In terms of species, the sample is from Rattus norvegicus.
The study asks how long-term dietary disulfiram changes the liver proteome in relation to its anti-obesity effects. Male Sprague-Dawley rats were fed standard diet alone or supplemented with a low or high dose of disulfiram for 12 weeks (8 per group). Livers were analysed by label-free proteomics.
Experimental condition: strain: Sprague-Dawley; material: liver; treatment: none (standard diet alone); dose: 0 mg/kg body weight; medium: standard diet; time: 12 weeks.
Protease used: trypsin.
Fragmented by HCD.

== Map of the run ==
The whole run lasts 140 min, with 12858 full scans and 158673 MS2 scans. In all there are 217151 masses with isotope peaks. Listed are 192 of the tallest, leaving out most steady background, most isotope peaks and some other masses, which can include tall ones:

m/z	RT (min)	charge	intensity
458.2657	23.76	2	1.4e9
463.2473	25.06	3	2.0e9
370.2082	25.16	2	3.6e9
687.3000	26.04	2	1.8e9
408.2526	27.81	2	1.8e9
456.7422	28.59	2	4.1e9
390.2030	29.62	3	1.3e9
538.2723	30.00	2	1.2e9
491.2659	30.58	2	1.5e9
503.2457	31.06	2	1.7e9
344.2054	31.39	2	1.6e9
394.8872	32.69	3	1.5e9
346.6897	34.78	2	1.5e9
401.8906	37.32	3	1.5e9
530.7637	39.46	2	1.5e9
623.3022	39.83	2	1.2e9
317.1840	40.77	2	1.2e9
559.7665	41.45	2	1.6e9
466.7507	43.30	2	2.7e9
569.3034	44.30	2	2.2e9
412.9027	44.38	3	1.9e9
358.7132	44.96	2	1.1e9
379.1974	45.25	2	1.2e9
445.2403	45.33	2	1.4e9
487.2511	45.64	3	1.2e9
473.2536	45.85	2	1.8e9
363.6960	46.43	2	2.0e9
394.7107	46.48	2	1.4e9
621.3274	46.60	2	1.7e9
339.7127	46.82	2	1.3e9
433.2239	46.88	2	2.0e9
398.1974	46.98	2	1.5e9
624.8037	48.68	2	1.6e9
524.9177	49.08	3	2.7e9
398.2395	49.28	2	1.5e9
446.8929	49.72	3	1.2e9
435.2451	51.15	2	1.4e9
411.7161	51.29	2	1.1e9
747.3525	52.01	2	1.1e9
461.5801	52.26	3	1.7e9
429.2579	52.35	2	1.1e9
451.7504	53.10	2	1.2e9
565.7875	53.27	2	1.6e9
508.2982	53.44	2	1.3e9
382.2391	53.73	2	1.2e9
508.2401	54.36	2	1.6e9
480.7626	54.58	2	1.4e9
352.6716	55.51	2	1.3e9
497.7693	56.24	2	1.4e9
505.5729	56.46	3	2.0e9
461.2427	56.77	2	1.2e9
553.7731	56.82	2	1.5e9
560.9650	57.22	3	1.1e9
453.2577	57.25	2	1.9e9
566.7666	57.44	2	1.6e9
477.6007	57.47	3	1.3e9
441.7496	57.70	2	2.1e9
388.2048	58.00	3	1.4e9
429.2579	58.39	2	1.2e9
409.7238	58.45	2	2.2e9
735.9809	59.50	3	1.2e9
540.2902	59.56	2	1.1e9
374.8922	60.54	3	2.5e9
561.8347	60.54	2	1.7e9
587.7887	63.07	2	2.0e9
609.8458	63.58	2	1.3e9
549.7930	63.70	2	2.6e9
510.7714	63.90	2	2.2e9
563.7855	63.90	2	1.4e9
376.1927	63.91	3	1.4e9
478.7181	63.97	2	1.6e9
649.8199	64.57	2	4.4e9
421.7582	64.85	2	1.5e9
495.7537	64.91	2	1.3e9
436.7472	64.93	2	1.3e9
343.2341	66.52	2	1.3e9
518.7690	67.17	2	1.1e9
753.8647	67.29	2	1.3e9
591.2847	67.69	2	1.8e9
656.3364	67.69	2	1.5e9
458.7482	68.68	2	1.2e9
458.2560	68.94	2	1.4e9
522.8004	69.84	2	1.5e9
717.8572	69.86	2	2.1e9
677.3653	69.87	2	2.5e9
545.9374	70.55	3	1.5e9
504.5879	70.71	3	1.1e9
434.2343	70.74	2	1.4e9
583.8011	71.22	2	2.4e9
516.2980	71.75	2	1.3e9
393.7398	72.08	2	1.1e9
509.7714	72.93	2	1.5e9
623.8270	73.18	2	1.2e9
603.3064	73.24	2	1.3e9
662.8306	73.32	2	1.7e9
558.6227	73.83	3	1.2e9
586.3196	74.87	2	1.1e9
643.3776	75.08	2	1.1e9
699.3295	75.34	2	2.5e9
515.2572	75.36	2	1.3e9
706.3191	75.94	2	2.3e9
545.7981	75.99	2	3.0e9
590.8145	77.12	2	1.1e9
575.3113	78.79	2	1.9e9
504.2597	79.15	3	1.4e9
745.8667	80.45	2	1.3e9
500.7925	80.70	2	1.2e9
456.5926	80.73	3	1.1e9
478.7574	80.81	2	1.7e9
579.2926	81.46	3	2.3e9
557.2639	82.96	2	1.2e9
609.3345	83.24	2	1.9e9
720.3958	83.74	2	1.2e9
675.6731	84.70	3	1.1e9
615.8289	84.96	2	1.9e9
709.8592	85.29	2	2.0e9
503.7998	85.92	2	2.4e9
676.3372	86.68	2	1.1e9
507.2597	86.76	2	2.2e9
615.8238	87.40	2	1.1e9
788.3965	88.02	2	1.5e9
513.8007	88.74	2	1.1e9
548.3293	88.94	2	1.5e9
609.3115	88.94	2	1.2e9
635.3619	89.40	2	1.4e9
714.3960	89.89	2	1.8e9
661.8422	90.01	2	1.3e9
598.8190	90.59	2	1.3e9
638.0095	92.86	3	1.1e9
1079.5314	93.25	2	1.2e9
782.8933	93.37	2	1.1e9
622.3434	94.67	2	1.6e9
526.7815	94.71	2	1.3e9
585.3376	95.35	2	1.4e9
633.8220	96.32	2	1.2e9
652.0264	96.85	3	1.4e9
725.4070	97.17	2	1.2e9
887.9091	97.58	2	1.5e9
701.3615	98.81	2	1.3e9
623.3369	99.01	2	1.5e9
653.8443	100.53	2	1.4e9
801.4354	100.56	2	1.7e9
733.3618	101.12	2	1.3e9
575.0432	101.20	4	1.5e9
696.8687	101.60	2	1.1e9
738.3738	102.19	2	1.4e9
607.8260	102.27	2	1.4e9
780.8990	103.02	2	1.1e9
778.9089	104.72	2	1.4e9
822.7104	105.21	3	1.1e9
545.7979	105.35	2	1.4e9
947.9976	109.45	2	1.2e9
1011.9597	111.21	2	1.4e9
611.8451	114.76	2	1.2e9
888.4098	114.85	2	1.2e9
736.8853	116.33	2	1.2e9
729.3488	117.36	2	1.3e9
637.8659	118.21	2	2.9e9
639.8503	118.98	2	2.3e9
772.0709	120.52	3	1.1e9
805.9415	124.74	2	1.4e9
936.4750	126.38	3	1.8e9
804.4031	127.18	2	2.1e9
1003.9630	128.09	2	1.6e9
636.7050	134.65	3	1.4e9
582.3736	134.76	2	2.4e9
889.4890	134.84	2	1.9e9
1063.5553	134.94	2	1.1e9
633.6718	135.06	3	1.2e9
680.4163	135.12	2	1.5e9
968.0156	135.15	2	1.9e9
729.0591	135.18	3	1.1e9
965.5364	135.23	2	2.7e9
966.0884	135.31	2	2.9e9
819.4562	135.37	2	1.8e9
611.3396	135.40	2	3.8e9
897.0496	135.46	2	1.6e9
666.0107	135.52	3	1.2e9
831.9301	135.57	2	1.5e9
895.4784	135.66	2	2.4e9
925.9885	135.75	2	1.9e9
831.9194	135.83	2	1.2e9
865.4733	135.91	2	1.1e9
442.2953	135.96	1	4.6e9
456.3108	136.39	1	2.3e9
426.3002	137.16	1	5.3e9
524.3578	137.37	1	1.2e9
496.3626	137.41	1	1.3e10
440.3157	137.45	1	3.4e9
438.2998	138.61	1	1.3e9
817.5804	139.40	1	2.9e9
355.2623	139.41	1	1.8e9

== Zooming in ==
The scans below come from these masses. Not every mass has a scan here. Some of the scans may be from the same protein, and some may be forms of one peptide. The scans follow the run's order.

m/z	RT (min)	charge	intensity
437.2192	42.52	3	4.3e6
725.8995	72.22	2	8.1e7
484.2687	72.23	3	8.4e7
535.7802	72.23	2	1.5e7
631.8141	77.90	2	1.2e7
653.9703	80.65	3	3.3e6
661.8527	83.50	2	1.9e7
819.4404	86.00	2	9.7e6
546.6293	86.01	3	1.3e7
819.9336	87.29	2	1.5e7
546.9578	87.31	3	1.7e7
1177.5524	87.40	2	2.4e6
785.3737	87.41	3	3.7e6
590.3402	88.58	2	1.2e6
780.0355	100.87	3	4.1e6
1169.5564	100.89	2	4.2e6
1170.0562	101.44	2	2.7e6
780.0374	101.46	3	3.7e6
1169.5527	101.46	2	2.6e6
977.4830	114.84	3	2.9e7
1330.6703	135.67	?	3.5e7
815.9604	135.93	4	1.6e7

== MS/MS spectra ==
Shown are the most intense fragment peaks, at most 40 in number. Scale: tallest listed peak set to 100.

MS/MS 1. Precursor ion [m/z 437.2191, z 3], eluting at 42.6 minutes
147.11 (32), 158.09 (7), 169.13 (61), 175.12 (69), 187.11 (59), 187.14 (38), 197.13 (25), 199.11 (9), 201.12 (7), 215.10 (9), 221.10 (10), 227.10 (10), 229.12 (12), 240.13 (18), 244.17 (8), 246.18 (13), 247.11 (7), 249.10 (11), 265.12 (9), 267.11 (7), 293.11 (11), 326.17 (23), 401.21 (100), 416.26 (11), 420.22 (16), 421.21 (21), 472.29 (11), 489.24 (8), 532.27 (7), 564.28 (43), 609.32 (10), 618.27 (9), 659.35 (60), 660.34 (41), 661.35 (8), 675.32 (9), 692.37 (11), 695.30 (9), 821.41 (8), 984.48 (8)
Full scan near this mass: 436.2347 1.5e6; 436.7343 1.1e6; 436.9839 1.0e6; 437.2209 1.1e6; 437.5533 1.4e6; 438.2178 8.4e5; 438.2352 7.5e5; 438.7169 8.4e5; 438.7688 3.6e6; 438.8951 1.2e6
Interpreted peaks: 175.12 = y_1 +R | 401.21 = y_3 +PE | 564.28 = y_4 +Y | 692.37 = y_5 +K | 821.41 = y_6 +E | 984.48 = y_7 +Y | 197.13 = b_2 +PV | 326.17 = b_3 +E | 489.24 = b_4 +Y | 618.27 = b_5 +E | 158.09 = y_1-NH3 | 169.13 = a_2 | 199.11 = PE-CO internal | 201.12 = VE-CO internal | 227.10 = PE internal | 229.12 = VE internal | 265.12 = EY-CO internal | 293.11 = EY internal | 421.21 = YEK internal
Possible identities:
#1 PVEYEKYPER [confident, 99%]
Protein: Alpha-aminoadipic semialdehyde synthase, mitochondrial (Aass, A2VCW9)

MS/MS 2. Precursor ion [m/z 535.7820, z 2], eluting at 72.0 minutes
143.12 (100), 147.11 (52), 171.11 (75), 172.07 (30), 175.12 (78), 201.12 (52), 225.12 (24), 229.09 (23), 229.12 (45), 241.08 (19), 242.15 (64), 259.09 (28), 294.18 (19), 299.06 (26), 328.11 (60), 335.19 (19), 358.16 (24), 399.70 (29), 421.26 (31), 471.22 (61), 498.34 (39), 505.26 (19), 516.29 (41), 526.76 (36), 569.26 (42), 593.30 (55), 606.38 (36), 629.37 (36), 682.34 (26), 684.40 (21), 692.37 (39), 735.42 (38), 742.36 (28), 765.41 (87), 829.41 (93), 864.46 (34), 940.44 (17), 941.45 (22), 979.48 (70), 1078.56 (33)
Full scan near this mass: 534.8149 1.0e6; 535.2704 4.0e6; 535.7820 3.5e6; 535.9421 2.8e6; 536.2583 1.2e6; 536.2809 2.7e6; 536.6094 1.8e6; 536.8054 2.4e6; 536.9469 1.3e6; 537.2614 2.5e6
Interpreted peaks: 147.11 = y_1 +K | 335.19 = y_3 +ST | 569.26 = y_5 +SM[+15.9949] | 682.34 = y_6 +L | 829.41 = y_7 +F | 242.15 = b_2 +IQ | 505.26 = y_5-CH4SO | 765.41 = y_7-CH4SO | 940.44 = y_8-NH3 | 225.12 = b_2-NH3
Possible identities:
#1 IQFLSM[+15.9949]STK [confident, 99%]
Protein: Alpha-aminoadipic semialdehyde synthase, mitochondrial (Aass, A2VCW9)

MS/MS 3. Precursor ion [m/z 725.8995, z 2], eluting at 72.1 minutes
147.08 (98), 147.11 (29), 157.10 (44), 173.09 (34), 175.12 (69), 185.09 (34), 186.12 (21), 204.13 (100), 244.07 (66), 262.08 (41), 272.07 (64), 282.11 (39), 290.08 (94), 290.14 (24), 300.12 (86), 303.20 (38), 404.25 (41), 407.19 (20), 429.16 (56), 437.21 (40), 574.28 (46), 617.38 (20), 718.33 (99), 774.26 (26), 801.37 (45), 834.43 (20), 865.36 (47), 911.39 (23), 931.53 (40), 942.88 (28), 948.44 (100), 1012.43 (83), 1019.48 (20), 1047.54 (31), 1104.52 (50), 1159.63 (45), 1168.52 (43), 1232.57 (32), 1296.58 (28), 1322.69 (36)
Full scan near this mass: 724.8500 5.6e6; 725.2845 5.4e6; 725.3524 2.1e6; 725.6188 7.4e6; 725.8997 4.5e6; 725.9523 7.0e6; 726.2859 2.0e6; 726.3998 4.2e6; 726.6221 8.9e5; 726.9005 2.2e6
Interpreted peaks: 147.11 = y_1 +K | 204.13 = y_2 +G | 303.20 = y_3 +V | 404.25 = y_4 +T | 931.53 = y_9 | 1159.63 = y_11 +DI | 1322.69 = y_12 +Y | 407.19 = b_3 +KYD | 834.43 = b_7 | 1047.54 = b_9 +NV | 186.12 = y_2-H2O
Possible identities:
#1 KYDINTVNVTVGK [confident, 99%]
Protein: Alpha-aminoadipic semialdehyde synthase, mitochondrial (Aass, A2VCW9)
Probable co-eluting peptide: EC[+57.0215]PSDEC[+57.0215]GAGVFM[+15.9949]GSHFDR [z=3] - 175.12 = y_1 | 290.08 = b_2 | 290.14 = y_2 | 437.21 = y_3 | 574.28 = y_4 | 718.33 = y_6 | 865.36 = y_7 | 1012.43 = y_8 | 1168.52 = y_10 | 1296.58 = y_12

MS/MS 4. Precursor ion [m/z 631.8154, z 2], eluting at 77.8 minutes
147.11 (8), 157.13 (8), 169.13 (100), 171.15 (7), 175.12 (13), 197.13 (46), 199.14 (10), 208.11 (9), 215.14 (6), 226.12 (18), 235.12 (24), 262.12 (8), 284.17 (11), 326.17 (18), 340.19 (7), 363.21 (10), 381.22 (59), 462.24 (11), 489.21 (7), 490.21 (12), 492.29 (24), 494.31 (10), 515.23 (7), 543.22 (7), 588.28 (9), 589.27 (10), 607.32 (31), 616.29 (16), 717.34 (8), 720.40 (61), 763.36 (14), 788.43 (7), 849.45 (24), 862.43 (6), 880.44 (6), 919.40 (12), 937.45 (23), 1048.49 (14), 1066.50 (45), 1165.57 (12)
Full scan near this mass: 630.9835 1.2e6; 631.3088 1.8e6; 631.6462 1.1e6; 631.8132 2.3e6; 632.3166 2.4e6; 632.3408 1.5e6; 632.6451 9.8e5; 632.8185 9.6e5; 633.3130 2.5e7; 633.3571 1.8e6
Interpreted peaks: 147.11 = y_1 +K | 284.17 = y_2 +H | 381.22 = y_3 +P | 494.31 = y_4 +L | 720.40 = y_6 +PE | 880.44 = y_7 +C[+57.0215] | 937.45 = y_8 +G | 1066.50 = y_9 +E | 1165.57 = y_10 +V | 197.13 = b_2 +PV | 326.17 = b_3 +E | 543.22 = b_5 +GC[+57.0215] | 363.21 = y_3-H2O | 862.43 = y_7-H2O | 1048.49 = y_9-H2O | 169.13 = a_2 | 515.23 = a_5 | 235.12 = PH internal | 340.19 = PEL internal
Possible identities:
#1 PVEGC[+57.0215]PELPHK [confident, 99%]
Protein: Alpha-aminoadipic semialdehyde synthase, mitochondrial (Aass, A2VCW9)

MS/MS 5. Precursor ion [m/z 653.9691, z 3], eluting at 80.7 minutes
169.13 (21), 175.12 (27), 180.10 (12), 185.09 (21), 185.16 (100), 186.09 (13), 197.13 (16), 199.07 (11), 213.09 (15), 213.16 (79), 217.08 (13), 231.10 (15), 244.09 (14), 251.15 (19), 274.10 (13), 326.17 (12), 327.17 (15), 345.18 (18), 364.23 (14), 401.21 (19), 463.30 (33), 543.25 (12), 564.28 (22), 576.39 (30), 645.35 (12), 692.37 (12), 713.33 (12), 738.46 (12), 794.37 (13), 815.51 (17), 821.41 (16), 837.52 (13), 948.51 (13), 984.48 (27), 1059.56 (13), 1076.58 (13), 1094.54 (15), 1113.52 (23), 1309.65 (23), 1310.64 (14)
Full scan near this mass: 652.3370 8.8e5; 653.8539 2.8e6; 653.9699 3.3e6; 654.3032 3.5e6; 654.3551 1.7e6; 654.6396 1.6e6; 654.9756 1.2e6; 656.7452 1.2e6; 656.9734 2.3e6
Compared with scan 1, the neutral mass is about 650.25 Da heavier. Recurring here: that scan's y_1, y_3, y_4, y_5, y_6 and y_7.
Interpreted peaks: 175.12 = y_1 +R | 401.21 = y_3 +PE | 564.28 = y_4 +Y | 692.37 = y_5 +K | 821.41 = y_6 +E | 984.48 = y_7 +Y | 1113.52 = y_8 +E | 1309.65 = y_10 +PV | 794.37 = y_12++ +YD | 217.08 = b_2 +TD | 274.10 = b_3 +G | 199.07 = b_2-H2O | 326.17 = PVE internal
Possible identities:
#1 TDGVYDPVEYEKYPER [confident, 99%]
Protein: Alpha-aminoadipic semialdehyde synthase, mitochondrial (Aass, A2VCW9)

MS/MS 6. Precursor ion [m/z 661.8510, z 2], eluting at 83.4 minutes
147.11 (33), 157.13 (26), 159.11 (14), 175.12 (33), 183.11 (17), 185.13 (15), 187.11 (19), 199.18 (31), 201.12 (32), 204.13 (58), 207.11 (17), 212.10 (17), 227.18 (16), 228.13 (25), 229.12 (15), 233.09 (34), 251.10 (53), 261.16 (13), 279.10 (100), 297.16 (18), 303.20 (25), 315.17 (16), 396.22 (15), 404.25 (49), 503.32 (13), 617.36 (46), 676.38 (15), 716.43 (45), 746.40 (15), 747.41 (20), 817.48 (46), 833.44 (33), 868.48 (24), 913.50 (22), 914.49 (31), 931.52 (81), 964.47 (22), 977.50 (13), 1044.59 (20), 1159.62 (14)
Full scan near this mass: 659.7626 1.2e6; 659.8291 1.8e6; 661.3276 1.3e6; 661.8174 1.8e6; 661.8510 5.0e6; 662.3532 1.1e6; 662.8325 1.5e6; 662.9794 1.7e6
Against scan 3, this peptide measures about 128.10 Da lighter. Shared peaks include that scan's y_1, y_2, y_3, y_4 and y_9. Shifted by that mass: scan 3's b_3 to 279.10 (b_2 here).
Interpreted peaks: 147.11 = y_1 +K | 204.13 = y_2 +G | 303.20 = y_3 +V | 404.25 = y_4 +T | 503.32 = y_5 +V | 617.36 = y_6 +N | 716.43 = y_7 +V | 817.48 = y_8 +T | 931.52 = y_9 +N | 279.10 = b_2 +YD | 187.11 = y_2-NH3 | 913.50 = y_9-H2O | 914.49 = y_9-NH3 | 251.10 = a_2 | 183.11 = TV-H2O internal | 201.12 = TV internal | 228.13 = IN internal | 229.12 = DI internal | 297.16 = NTV-H2O internal | 315.17 = NTV internal
Possible identities:
#1 YDINTVNVTVGK [confident, 99%]
Protein: Alpha-aminoadipic semialdehyde synthase, mitochondrial (Aass, A2VCW9)

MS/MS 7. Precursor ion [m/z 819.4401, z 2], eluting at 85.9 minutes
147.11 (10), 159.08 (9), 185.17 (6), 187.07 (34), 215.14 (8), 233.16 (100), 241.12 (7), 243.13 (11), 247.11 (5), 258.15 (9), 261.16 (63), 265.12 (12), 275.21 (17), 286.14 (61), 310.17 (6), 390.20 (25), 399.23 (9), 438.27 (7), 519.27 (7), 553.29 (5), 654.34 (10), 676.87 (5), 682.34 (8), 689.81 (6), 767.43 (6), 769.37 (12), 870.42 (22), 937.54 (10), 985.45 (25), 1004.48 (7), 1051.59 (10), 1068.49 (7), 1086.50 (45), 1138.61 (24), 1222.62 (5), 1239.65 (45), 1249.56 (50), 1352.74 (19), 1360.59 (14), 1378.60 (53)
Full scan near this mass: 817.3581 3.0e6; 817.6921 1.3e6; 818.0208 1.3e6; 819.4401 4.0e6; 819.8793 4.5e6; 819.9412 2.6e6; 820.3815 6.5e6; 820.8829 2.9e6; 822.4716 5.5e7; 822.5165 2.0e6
Interpreted peaks: 147.11 = y_1 +K | 310.17 = y_2 +Y | 438.27 = y_3 +K | 553.29 = y_4 +D | 654.34 = y_5 +T | 767.43 = y_6 +L | 937.54 = y_8 +GL | 1051.59 = y_9 +N | 1138.61 = y_10 +S | 1239.65 = y_11 +T | 1352.74 = y_12 +I | 676.87 = y_12++ | 187.07 = b_2 +DA | 286.14 = b_3 +V | 399.23 = b_4 +I | 1222.62 = y_11-NH3 | 159.08 = a_2 | 258.15 = a_3
Possible identities:
#1 DAVITSNGLLTDKYK [confident, 99%]
Protein: Alpha-aminoadipic semialdehyde synthase, mitochondrial (Aass, A2VCW9)

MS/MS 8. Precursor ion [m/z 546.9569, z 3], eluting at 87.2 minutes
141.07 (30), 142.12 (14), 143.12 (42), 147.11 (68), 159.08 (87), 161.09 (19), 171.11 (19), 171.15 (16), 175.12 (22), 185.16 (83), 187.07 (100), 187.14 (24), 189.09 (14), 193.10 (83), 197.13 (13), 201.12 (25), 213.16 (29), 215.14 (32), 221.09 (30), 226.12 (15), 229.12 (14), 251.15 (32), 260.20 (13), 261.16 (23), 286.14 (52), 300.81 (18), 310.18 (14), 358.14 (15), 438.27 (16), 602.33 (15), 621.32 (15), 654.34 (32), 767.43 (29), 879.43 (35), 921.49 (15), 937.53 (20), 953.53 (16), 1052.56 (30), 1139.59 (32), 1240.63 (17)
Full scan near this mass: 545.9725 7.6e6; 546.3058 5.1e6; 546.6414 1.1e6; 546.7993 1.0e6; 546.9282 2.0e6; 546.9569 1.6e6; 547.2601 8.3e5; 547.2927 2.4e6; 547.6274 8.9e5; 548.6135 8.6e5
Relative to scan 7, this peptide measures about 0.98 Da heavier. Shared peaks include scan 7's b_2, b_3, y_1, y_2, y_3, y_5, y_6 and y_8. Moved by the same mass: that scan's y_9 to 1052.56, y_10 to 1139.59, y_11 to 1240.63.
Interpreted peaks: 147.11 = y_1 +K | 310.18 = y_2 +Y | 438.27 = y_3 +K | 654.34 = y_5 +TD | 767.43 = y_6 +L | 937.53 = y_8 +GL | 1052.56 = y_9 +N[+0.9840] | 1139.59 = y_10 +S | 1240.63 = y_11 +T | 187.07 = b_2 +DA | 286.14 = b_3 +V | 159.08 = a_2 | 143.12 = AV-CO internal | 161.09 = TS-CO internal | 171.11 = AV internal | 185.16 = VI-CO internal | 187.14 = IT-CO internal | 189.09 = TS internal | 197.13 = IT-H2O internal | 213.16 = VI internal | 215.14 = IT internal
Possible identities:
#1 DAVITSN[+0.9840]GLLTDKYK [confident, 98%]
Protein: Alpha-aminoadipic semialdehyde synthase, mitochondrial (Aass, A2VCW9)

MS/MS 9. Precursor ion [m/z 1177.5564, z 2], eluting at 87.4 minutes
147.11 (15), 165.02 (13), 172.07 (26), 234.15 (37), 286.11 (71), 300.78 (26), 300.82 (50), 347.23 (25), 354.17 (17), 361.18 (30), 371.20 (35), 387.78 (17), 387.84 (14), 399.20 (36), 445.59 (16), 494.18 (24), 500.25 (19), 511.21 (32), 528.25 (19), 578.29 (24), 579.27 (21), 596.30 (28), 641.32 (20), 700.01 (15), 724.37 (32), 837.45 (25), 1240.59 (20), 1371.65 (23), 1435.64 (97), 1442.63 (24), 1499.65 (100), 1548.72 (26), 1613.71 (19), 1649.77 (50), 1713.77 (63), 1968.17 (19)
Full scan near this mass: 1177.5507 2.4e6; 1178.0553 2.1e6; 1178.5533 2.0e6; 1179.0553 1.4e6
Interpreted peaks: 147.11 = y_1 +K | 234.15 = y_2 +S | 347.23 = y_3 +L | 1240.59 = y_10 | 1442.63 = y_12 +SD | 1499.65 = y_13 +G | 1713.77 = y_15 +TL | 172.07 = b_2 +GN | 286.11 = b_3 +N | 399.20 = b_4 +I | 528.25 = b_5 +E | 641.32 = b_6 +I | 1435.64 = y_13-CH4SO | 1649.77 = y_15-CH4SO | 511.21 = b_5-NH3 | 724.37 = b_7-H2O | 837.45 = b_8-H2O | 371.20 = a_4 | 500.25 = a_5
Possible identities:
#1 GNNIEITLGSDM[+15.9949]TNQM[+15.9949]QQLSK [confident, 99%]
Protein: Alpha-aminoadipic semialdehyde synthase, mitochondrial (Aass, A2VCW9)

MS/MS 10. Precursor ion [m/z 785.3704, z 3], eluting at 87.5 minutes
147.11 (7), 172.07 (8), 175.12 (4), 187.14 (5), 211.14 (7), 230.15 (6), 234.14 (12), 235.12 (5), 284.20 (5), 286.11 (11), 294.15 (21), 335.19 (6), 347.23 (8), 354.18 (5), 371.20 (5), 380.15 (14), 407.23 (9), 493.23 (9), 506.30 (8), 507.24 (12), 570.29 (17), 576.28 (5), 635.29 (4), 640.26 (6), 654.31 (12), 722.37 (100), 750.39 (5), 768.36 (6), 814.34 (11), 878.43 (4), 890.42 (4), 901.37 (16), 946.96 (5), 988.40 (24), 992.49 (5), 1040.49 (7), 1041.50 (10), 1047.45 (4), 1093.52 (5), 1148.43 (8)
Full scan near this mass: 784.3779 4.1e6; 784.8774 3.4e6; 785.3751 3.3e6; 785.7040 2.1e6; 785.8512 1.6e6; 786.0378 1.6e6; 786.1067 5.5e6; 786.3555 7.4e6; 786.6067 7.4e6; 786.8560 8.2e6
Same neutral mass as scan 9, in a different charge state and at about the same time. Recurring here: scan 9's b_2, b_3, y_1, y_2 and y_3.
Interpreted peaks: 147.11 = y_1 +K | 234.14 = y_2 +S | 347.23 = y_3 +L | 750.39 = y_6 +M[+15.9949]QQ | 878.43 = y_7 +Q | 992.49 = y_8 +N | 1093.52 = y_9 +T | 172.07 = b_2 +GN | 286.11 = b_3 +N
Possible identities:
#1 GNNIEITLGSDM[+15.9949]TNQM[+15.9949]QQLSK [fairly confident, 90%]
Protein: Alpha-aminoadipic semialdehyde synthase, mitochondrial (Aass, A2VCW9)
Probable co-eluting peptide: LPMPHLKDELHHSGWNTC[+57.0215]SSC[+57.0215]FGDSTK [z=4] - 211.14 = b_2 | 335.19 = y_3 | 507.24 = y_5 | 654.31 = y_6 | 814.34 = y_7 | 901.37 = y_8 | 988.40 = y_9 | 1148.43 = y_10

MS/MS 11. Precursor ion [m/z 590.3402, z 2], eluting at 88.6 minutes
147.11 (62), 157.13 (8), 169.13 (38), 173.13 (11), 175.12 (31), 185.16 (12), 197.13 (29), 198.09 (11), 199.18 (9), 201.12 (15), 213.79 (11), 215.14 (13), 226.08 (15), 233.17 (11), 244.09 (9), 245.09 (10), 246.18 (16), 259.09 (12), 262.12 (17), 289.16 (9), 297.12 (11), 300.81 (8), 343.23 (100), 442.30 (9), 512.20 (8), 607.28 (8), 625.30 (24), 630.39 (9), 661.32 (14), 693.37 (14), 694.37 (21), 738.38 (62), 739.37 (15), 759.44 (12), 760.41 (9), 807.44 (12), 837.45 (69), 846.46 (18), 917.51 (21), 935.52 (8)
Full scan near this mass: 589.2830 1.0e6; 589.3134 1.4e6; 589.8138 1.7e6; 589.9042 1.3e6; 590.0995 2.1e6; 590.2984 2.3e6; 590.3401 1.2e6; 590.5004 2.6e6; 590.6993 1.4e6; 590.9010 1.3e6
Interpreted peaks: 147.11 = y_1 +K | 246.18 = y_2 +V | 343.23 = y_3 +P | 442.30 = y_4 +V | 244.09 = b_2 +QD | 512.20 = b_5 +AQS[-18.0106] | 625.30 = b_6 +L | 738.38 = b_7 +L | 837.45 = b_8 +V | 226.08 = b_2-H2O | 297.12 = b_3-H2O | 607.28 = b_6-H2O | 169.13 = VP-CO internal | 197.13 = VP internal | 198.09 = QS[-18.0106] internal
Possible identities:
#1 QDAQS[-18.0106]LLVPVK [tentative, 45%]
#2 QD[-18.0106]AQSLLVPVK [doubtful, 30%]
#3 none of these [doubtful, 25%]
Protein: Alpha-aminoadipic semialdehyde synthase, mitochondrial (Aass, A2VCW9), if the peptide is right

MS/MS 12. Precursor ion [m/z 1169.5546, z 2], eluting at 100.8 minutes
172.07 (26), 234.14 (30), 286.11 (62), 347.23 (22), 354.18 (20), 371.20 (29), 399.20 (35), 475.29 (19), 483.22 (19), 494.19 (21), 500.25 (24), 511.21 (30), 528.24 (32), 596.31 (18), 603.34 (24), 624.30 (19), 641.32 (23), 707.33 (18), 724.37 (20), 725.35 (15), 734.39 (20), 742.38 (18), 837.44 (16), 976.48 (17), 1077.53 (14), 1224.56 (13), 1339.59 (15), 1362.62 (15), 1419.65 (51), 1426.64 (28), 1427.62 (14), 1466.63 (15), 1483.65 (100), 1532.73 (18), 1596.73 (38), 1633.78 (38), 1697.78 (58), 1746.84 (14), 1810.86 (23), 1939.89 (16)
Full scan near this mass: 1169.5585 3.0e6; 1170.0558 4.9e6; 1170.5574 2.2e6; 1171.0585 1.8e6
Against scan 10, the neutral mass is about 15.99 Da lighter. Recurring here: that scan's b_2, b_3, y_2 and y_3. Shifted by that mass: that scan's y_6 to 734.39, y_8 to 976.48, y_9 to 1077.53.
Interpreted peaks: 234.14 = y_2 +SK | 347.23 = y_3 +L | 475.29 = y_4 +Q | 603.34 = y_5 +Q | 734.39 = y_6 +M | 976.48 = y_8 +NQ | 1077.53 = y_9 +T | 1224.56 = y_10 +M[+15.9949] | 1339.59 = y_11 +D | 1426.64 = y_12 +S | 1483.65 = y_13 +G | 1596.73 = y_14 +L | 1697.78 = y_15 +T | 1810.86 = y_16 +I | 1939.89 = y_17 +E | 172.07 = b_2 +GN | 286.11 = b_3 +N | 399.20 = b_4 +I | 528.24 = b_5 +E | 641.32 = b_6 +I | 742.38 = b_7 +T | 1362.62 = b_13 | 1419.65 = y_13-CH4SO | 1466.63 = y_13-NH3 | 1532.73 = y_14-CH4SO | 1633.78 = y_15-CH4SO | 511.21 = b_5-NH3 | 624.30 = b_6-NH3 | 724.37 = b_7-H2O | 725.35 = b_7-NH3 | 837.44 = b_8-H2O | 371.20 = a_4
Possible identities:
#1 GNNIEITLGSDM[+15.9949]TNQMQQLSK [confident, 99%]
Protein: Alpha-aminoadipic semialdehyde synthase, mitochondrial (Aass, A2VCW9)

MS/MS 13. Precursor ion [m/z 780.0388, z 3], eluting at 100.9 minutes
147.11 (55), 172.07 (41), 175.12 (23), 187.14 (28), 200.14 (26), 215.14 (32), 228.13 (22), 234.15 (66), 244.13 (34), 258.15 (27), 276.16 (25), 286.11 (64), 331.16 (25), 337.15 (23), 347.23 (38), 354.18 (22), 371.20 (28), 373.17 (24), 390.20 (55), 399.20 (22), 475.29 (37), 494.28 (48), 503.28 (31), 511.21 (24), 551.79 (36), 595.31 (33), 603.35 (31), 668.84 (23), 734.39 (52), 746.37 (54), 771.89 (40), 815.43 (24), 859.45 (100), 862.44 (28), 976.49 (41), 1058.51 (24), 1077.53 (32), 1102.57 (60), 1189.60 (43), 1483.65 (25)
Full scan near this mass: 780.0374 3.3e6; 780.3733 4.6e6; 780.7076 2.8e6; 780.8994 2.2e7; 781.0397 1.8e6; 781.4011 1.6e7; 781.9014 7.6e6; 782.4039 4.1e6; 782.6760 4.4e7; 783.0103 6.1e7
Same neutral mass as scan 12, in a different charge state and at about the same time. Recurring here: that scan's y_2, y_3, y_4, y_5, y_6, y_8, y_9 and y_13.
Interpreted peaks: 147.11 = y_1 +K | 234.15 = y_2 +S | 347.23 = y_3 +L | 475.29 = y_4 +Q | 603.35 = y_5 +Q | 734.39 = y_6 +M | 862.44 = y_7 +Q | 976.49 = y_8 +N | 1077.53 = y_9 +T | 1483.65 = y_13 | 172.07 = b_2 +GN | 286.11 = b_3 +N | 399.20 = b_4 +I | 511.21 = b_5-NH3 | 371.20 = a_4 | 258.15 = LGS internal | 373.17 = LGSD internal
Possible identities:
#1 GNNIEITLGSDM[+15.9949]TNQMQQLSK [confident, 99%]
Protein: Alpha-aminoadipic semialdehyde synthase, mitochondrial (Aass, A2VCW9)

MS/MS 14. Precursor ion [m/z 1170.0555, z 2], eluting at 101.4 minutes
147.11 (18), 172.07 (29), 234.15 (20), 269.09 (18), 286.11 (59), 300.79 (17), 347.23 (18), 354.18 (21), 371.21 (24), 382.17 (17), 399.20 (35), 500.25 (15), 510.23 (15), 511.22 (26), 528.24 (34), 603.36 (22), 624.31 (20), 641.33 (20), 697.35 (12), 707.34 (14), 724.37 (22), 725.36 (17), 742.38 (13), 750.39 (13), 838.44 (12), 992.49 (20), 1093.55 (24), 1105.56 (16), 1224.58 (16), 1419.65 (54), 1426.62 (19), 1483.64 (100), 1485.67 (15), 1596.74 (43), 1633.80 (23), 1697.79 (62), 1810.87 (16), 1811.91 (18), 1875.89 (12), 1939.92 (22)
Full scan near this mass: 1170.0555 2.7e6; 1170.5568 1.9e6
Interpreted peaks: 147.11 = y_1 +K | 234.15 = y_2 +S | 347.23 = y_3 +L | 603.36 = y_5 +QQ | 750.39 = y_6 +M[+15.9949] | 992.49 = y_8 +NQ | 1093.55 = y_9 +T | 1224.58 = y_10 +M | 1426.62 = y_12 +SD | 1483.64 = y_13 +G | 1596.74 = y_14 +L | 1697.79 = y_15 +T | 1810.87 = y_16 +I | 1939.92 = y_17 +E | 172.07 = b_2 +GN | 286.11 = b_3 +N | 399.20 = b_4 +I | 528.24 = b_5 +E | 641.33 = b_6 +I | 742.38 = b_7 +T | 1633.80 = y_15-CH4SO | 269.09 = b_3-NH3 | 382.17 = b_4-NH3 | 510.23 = b_5-H2O | 511.22 = b_5-NH3 | 624.31 = b_6-NH3 | 724.37 = b_7-H2O | 725.36 = b_7-NH3 | 838.44 = b_8-NH3 | 371.21 = a_4 | 500.25 = a_5
Possible identities:
#1 GNNIEITLGSDMTNQM[+15.9949]QQLSK at M+1 [confident, 99%]
Protein: Alpha-aminoadipic semialdehyde synthase, mitochondrial (Aass, A2VCW9)

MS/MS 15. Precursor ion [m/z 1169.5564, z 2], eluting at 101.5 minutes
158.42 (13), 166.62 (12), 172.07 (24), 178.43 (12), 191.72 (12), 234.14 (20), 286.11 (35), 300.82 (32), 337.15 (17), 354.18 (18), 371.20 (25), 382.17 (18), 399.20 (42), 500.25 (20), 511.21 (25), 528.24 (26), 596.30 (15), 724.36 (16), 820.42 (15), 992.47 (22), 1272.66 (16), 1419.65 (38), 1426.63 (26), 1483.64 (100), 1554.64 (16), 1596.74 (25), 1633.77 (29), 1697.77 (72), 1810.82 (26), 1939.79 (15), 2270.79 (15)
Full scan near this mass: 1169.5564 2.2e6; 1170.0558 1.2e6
The same precursor as scan 12. A modification may sit on another residue here, which would move the fragments between the two sites. Recurring here: scan 12's b_3, b_4, b_5, y_2, y_12, y_13, y_14 and y_15.
Interpreted peaks: 234.14 = y_2 +SK | 992.47 = y_8 | 1426.63 = y_12 | 1483.64 = y_13 +G | 1596.74 = y_14 +L | 1697.77 = y_15 +T | 172.07 = b_2 +GN | 286.11 = b_3 +N | 399.20 = b_4 +I | 528.24 = b_5 +E | 1419.65 = y_13-CH4SO | 382.17 = b_4-NH3 | 511.21 = b_5-NH3 | 724.36 = b_7-H2O | 371.20 = a_4 | 500.25 = a_5
Possible identities:
#1 GNNIEITLGSDMTNQM[+15.9949]QQLSK [fairly confident, 90%]
#2 GNNIEITLGSDM[+15.9949]TNQMQQLSK [doubtful, 10%]
Protein: Alpha-aminoadipic semialdehyde synthase, mitochondrial (Aass, A2VCW9)

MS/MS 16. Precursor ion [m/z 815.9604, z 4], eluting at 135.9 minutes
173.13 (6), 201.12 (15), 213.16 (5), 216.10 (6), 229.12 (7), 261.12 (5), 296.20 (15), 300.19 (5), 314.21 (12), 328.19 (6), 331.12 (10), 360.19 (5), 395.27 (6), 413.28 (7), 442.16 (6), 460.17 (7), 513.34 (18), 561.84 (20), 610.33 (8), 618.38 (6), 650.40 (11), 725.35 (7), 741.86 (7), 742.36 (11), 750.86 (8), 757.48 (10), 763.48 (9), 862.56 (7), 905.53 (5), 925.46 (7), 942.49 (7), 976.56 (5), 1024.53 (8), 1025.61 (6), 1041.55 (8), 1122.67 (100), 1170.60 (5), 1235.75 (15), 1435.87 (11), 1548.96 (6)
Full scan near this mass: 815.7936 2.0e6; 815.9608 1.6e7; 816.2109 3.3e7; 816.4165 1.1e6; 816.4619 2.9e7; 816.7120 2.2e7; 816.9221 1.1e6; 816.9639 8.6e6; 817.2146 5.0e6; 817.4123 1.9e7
Interpreted peaks: 513.34 = y_5 | 650.40 = y_6 +H | 763.48 = y_7 +L | 862.56 = y_8 +V | 1025.61 = y_9 +Y | 1122.67 = y_10 +P | 561.84 = y_10++ | 1235.75 = y_11 +L | 618.38 = y_11++ | 1435.87 = y_13 +SL | 1548.96 = y_14 +I | 942.49 = b_8 | 1041.55 = b_9 +V | 1170.60 = b_10 +E | 750.86 = b_13++ +SQD | 201.12 = y_2-NH3 | 300.19 = y_3-NH3 | 725.35 = b_6-NH3 | 925.46 = b_8-NH3 | 1024.53 = b_9-NH3 | 741.86 = b_13-H2O++ | 213.16 = LV internal | 216.10 = QS internal | 229.12 = VE internal | 261.12 = PY internal | 296.20 = PVV internal | 314.21 = ISL internal | 328.19 = DLV internal | 331.12 = SQD internal | 360.19 = PYV internal | 413.28 = LVIS internal | 460.17 = ESQD internal | 610.33 = PYVLH internal | 742.36 = b_13-H2O++ M+1
Possible identities:
#1 QEDKLQSLVESQDLVISLLPYVLHPVVAK [confident, 99%]
Protein: Alpha-aminoadipic semialdehyde synthase, mitochondrial (Aass, A2VCW9)

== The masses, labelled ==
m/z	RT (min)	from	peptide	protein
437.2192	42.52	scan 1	PVEYEKYPER	Aass
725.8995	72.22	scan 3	KYDINTVNVTVGK	Aass
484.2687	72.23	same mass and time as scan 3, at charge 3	KYDINTVNVTVGK	Aass
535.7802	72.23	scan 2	IQFLSM[+15.9949]STK	Aass
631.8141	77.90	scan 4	PVEGC[+57.0215]PELPHK	Aass
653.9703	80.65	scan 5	TDGVYDPVEYEKYPER	Aass
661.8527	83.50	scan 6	YDINTVNVTVGK	Aass
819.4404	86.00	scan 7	DAVITSNGLLTDKYK	Aass
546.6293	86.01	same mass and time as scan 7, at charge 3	DAVITSNGLLTDKYK	Aass
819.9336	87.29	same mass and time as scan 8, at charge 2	DAVITSN[+0.9840]GLLTDKYK	Aass
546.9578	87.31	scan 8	DAVITSN[+0.9840]GLLTDKYK	Aass
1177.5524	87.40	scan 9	GNNIEITLGSDM[+15.9949]TNQM[+15.9949]QQLSK	Aass
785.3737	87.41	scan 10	GNNIEITLGSDM[+15.9949]TNQM[+15.9949]QQLSK	Aass
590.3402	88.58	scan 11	QDAQS[-18.0106]LLVPVK (only a guess)	Aass, if the peptide is right
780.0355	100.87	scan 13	GNNIEITLGSDM[+15.9949]TNQMQQLSK	Aass
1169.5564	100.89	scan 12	GNNIEITLGSDM[+15.9949]TNQMQQLSK	Aass
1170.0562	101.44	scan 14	GNNIEITLGSDMTNQM[+15.9949]QQLSK at M+1	Aass
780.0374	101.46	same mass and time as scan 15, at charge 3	GNNIEITLGSDMTNQM[+15.9949]QQLSK (site uncertain)	Aass
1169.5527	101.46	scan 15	GNNIEITLGSDMTNQM[+15.9949]QQLSK (site uncertain)	Aass
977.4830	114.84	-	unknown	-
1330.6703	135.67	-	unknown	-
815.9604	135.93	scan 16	QEDKLQSLVESQDLVISLLPYVLHPVVAK	Aass

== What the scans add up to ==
- Scans 1, 2, 3, 4, 5, 6, 7, 8, 9, 10, 12, 13, 14, 15 and 16: 9 peptides of Alpha-aminoadipic semialdehyde synthase, mitochondrial (Aass, A2VCW9). These scans cover residues 275-290, 338-348, 446-460, 472-480 and 502-564 of its 926 residues. Scan 11 may belong here too.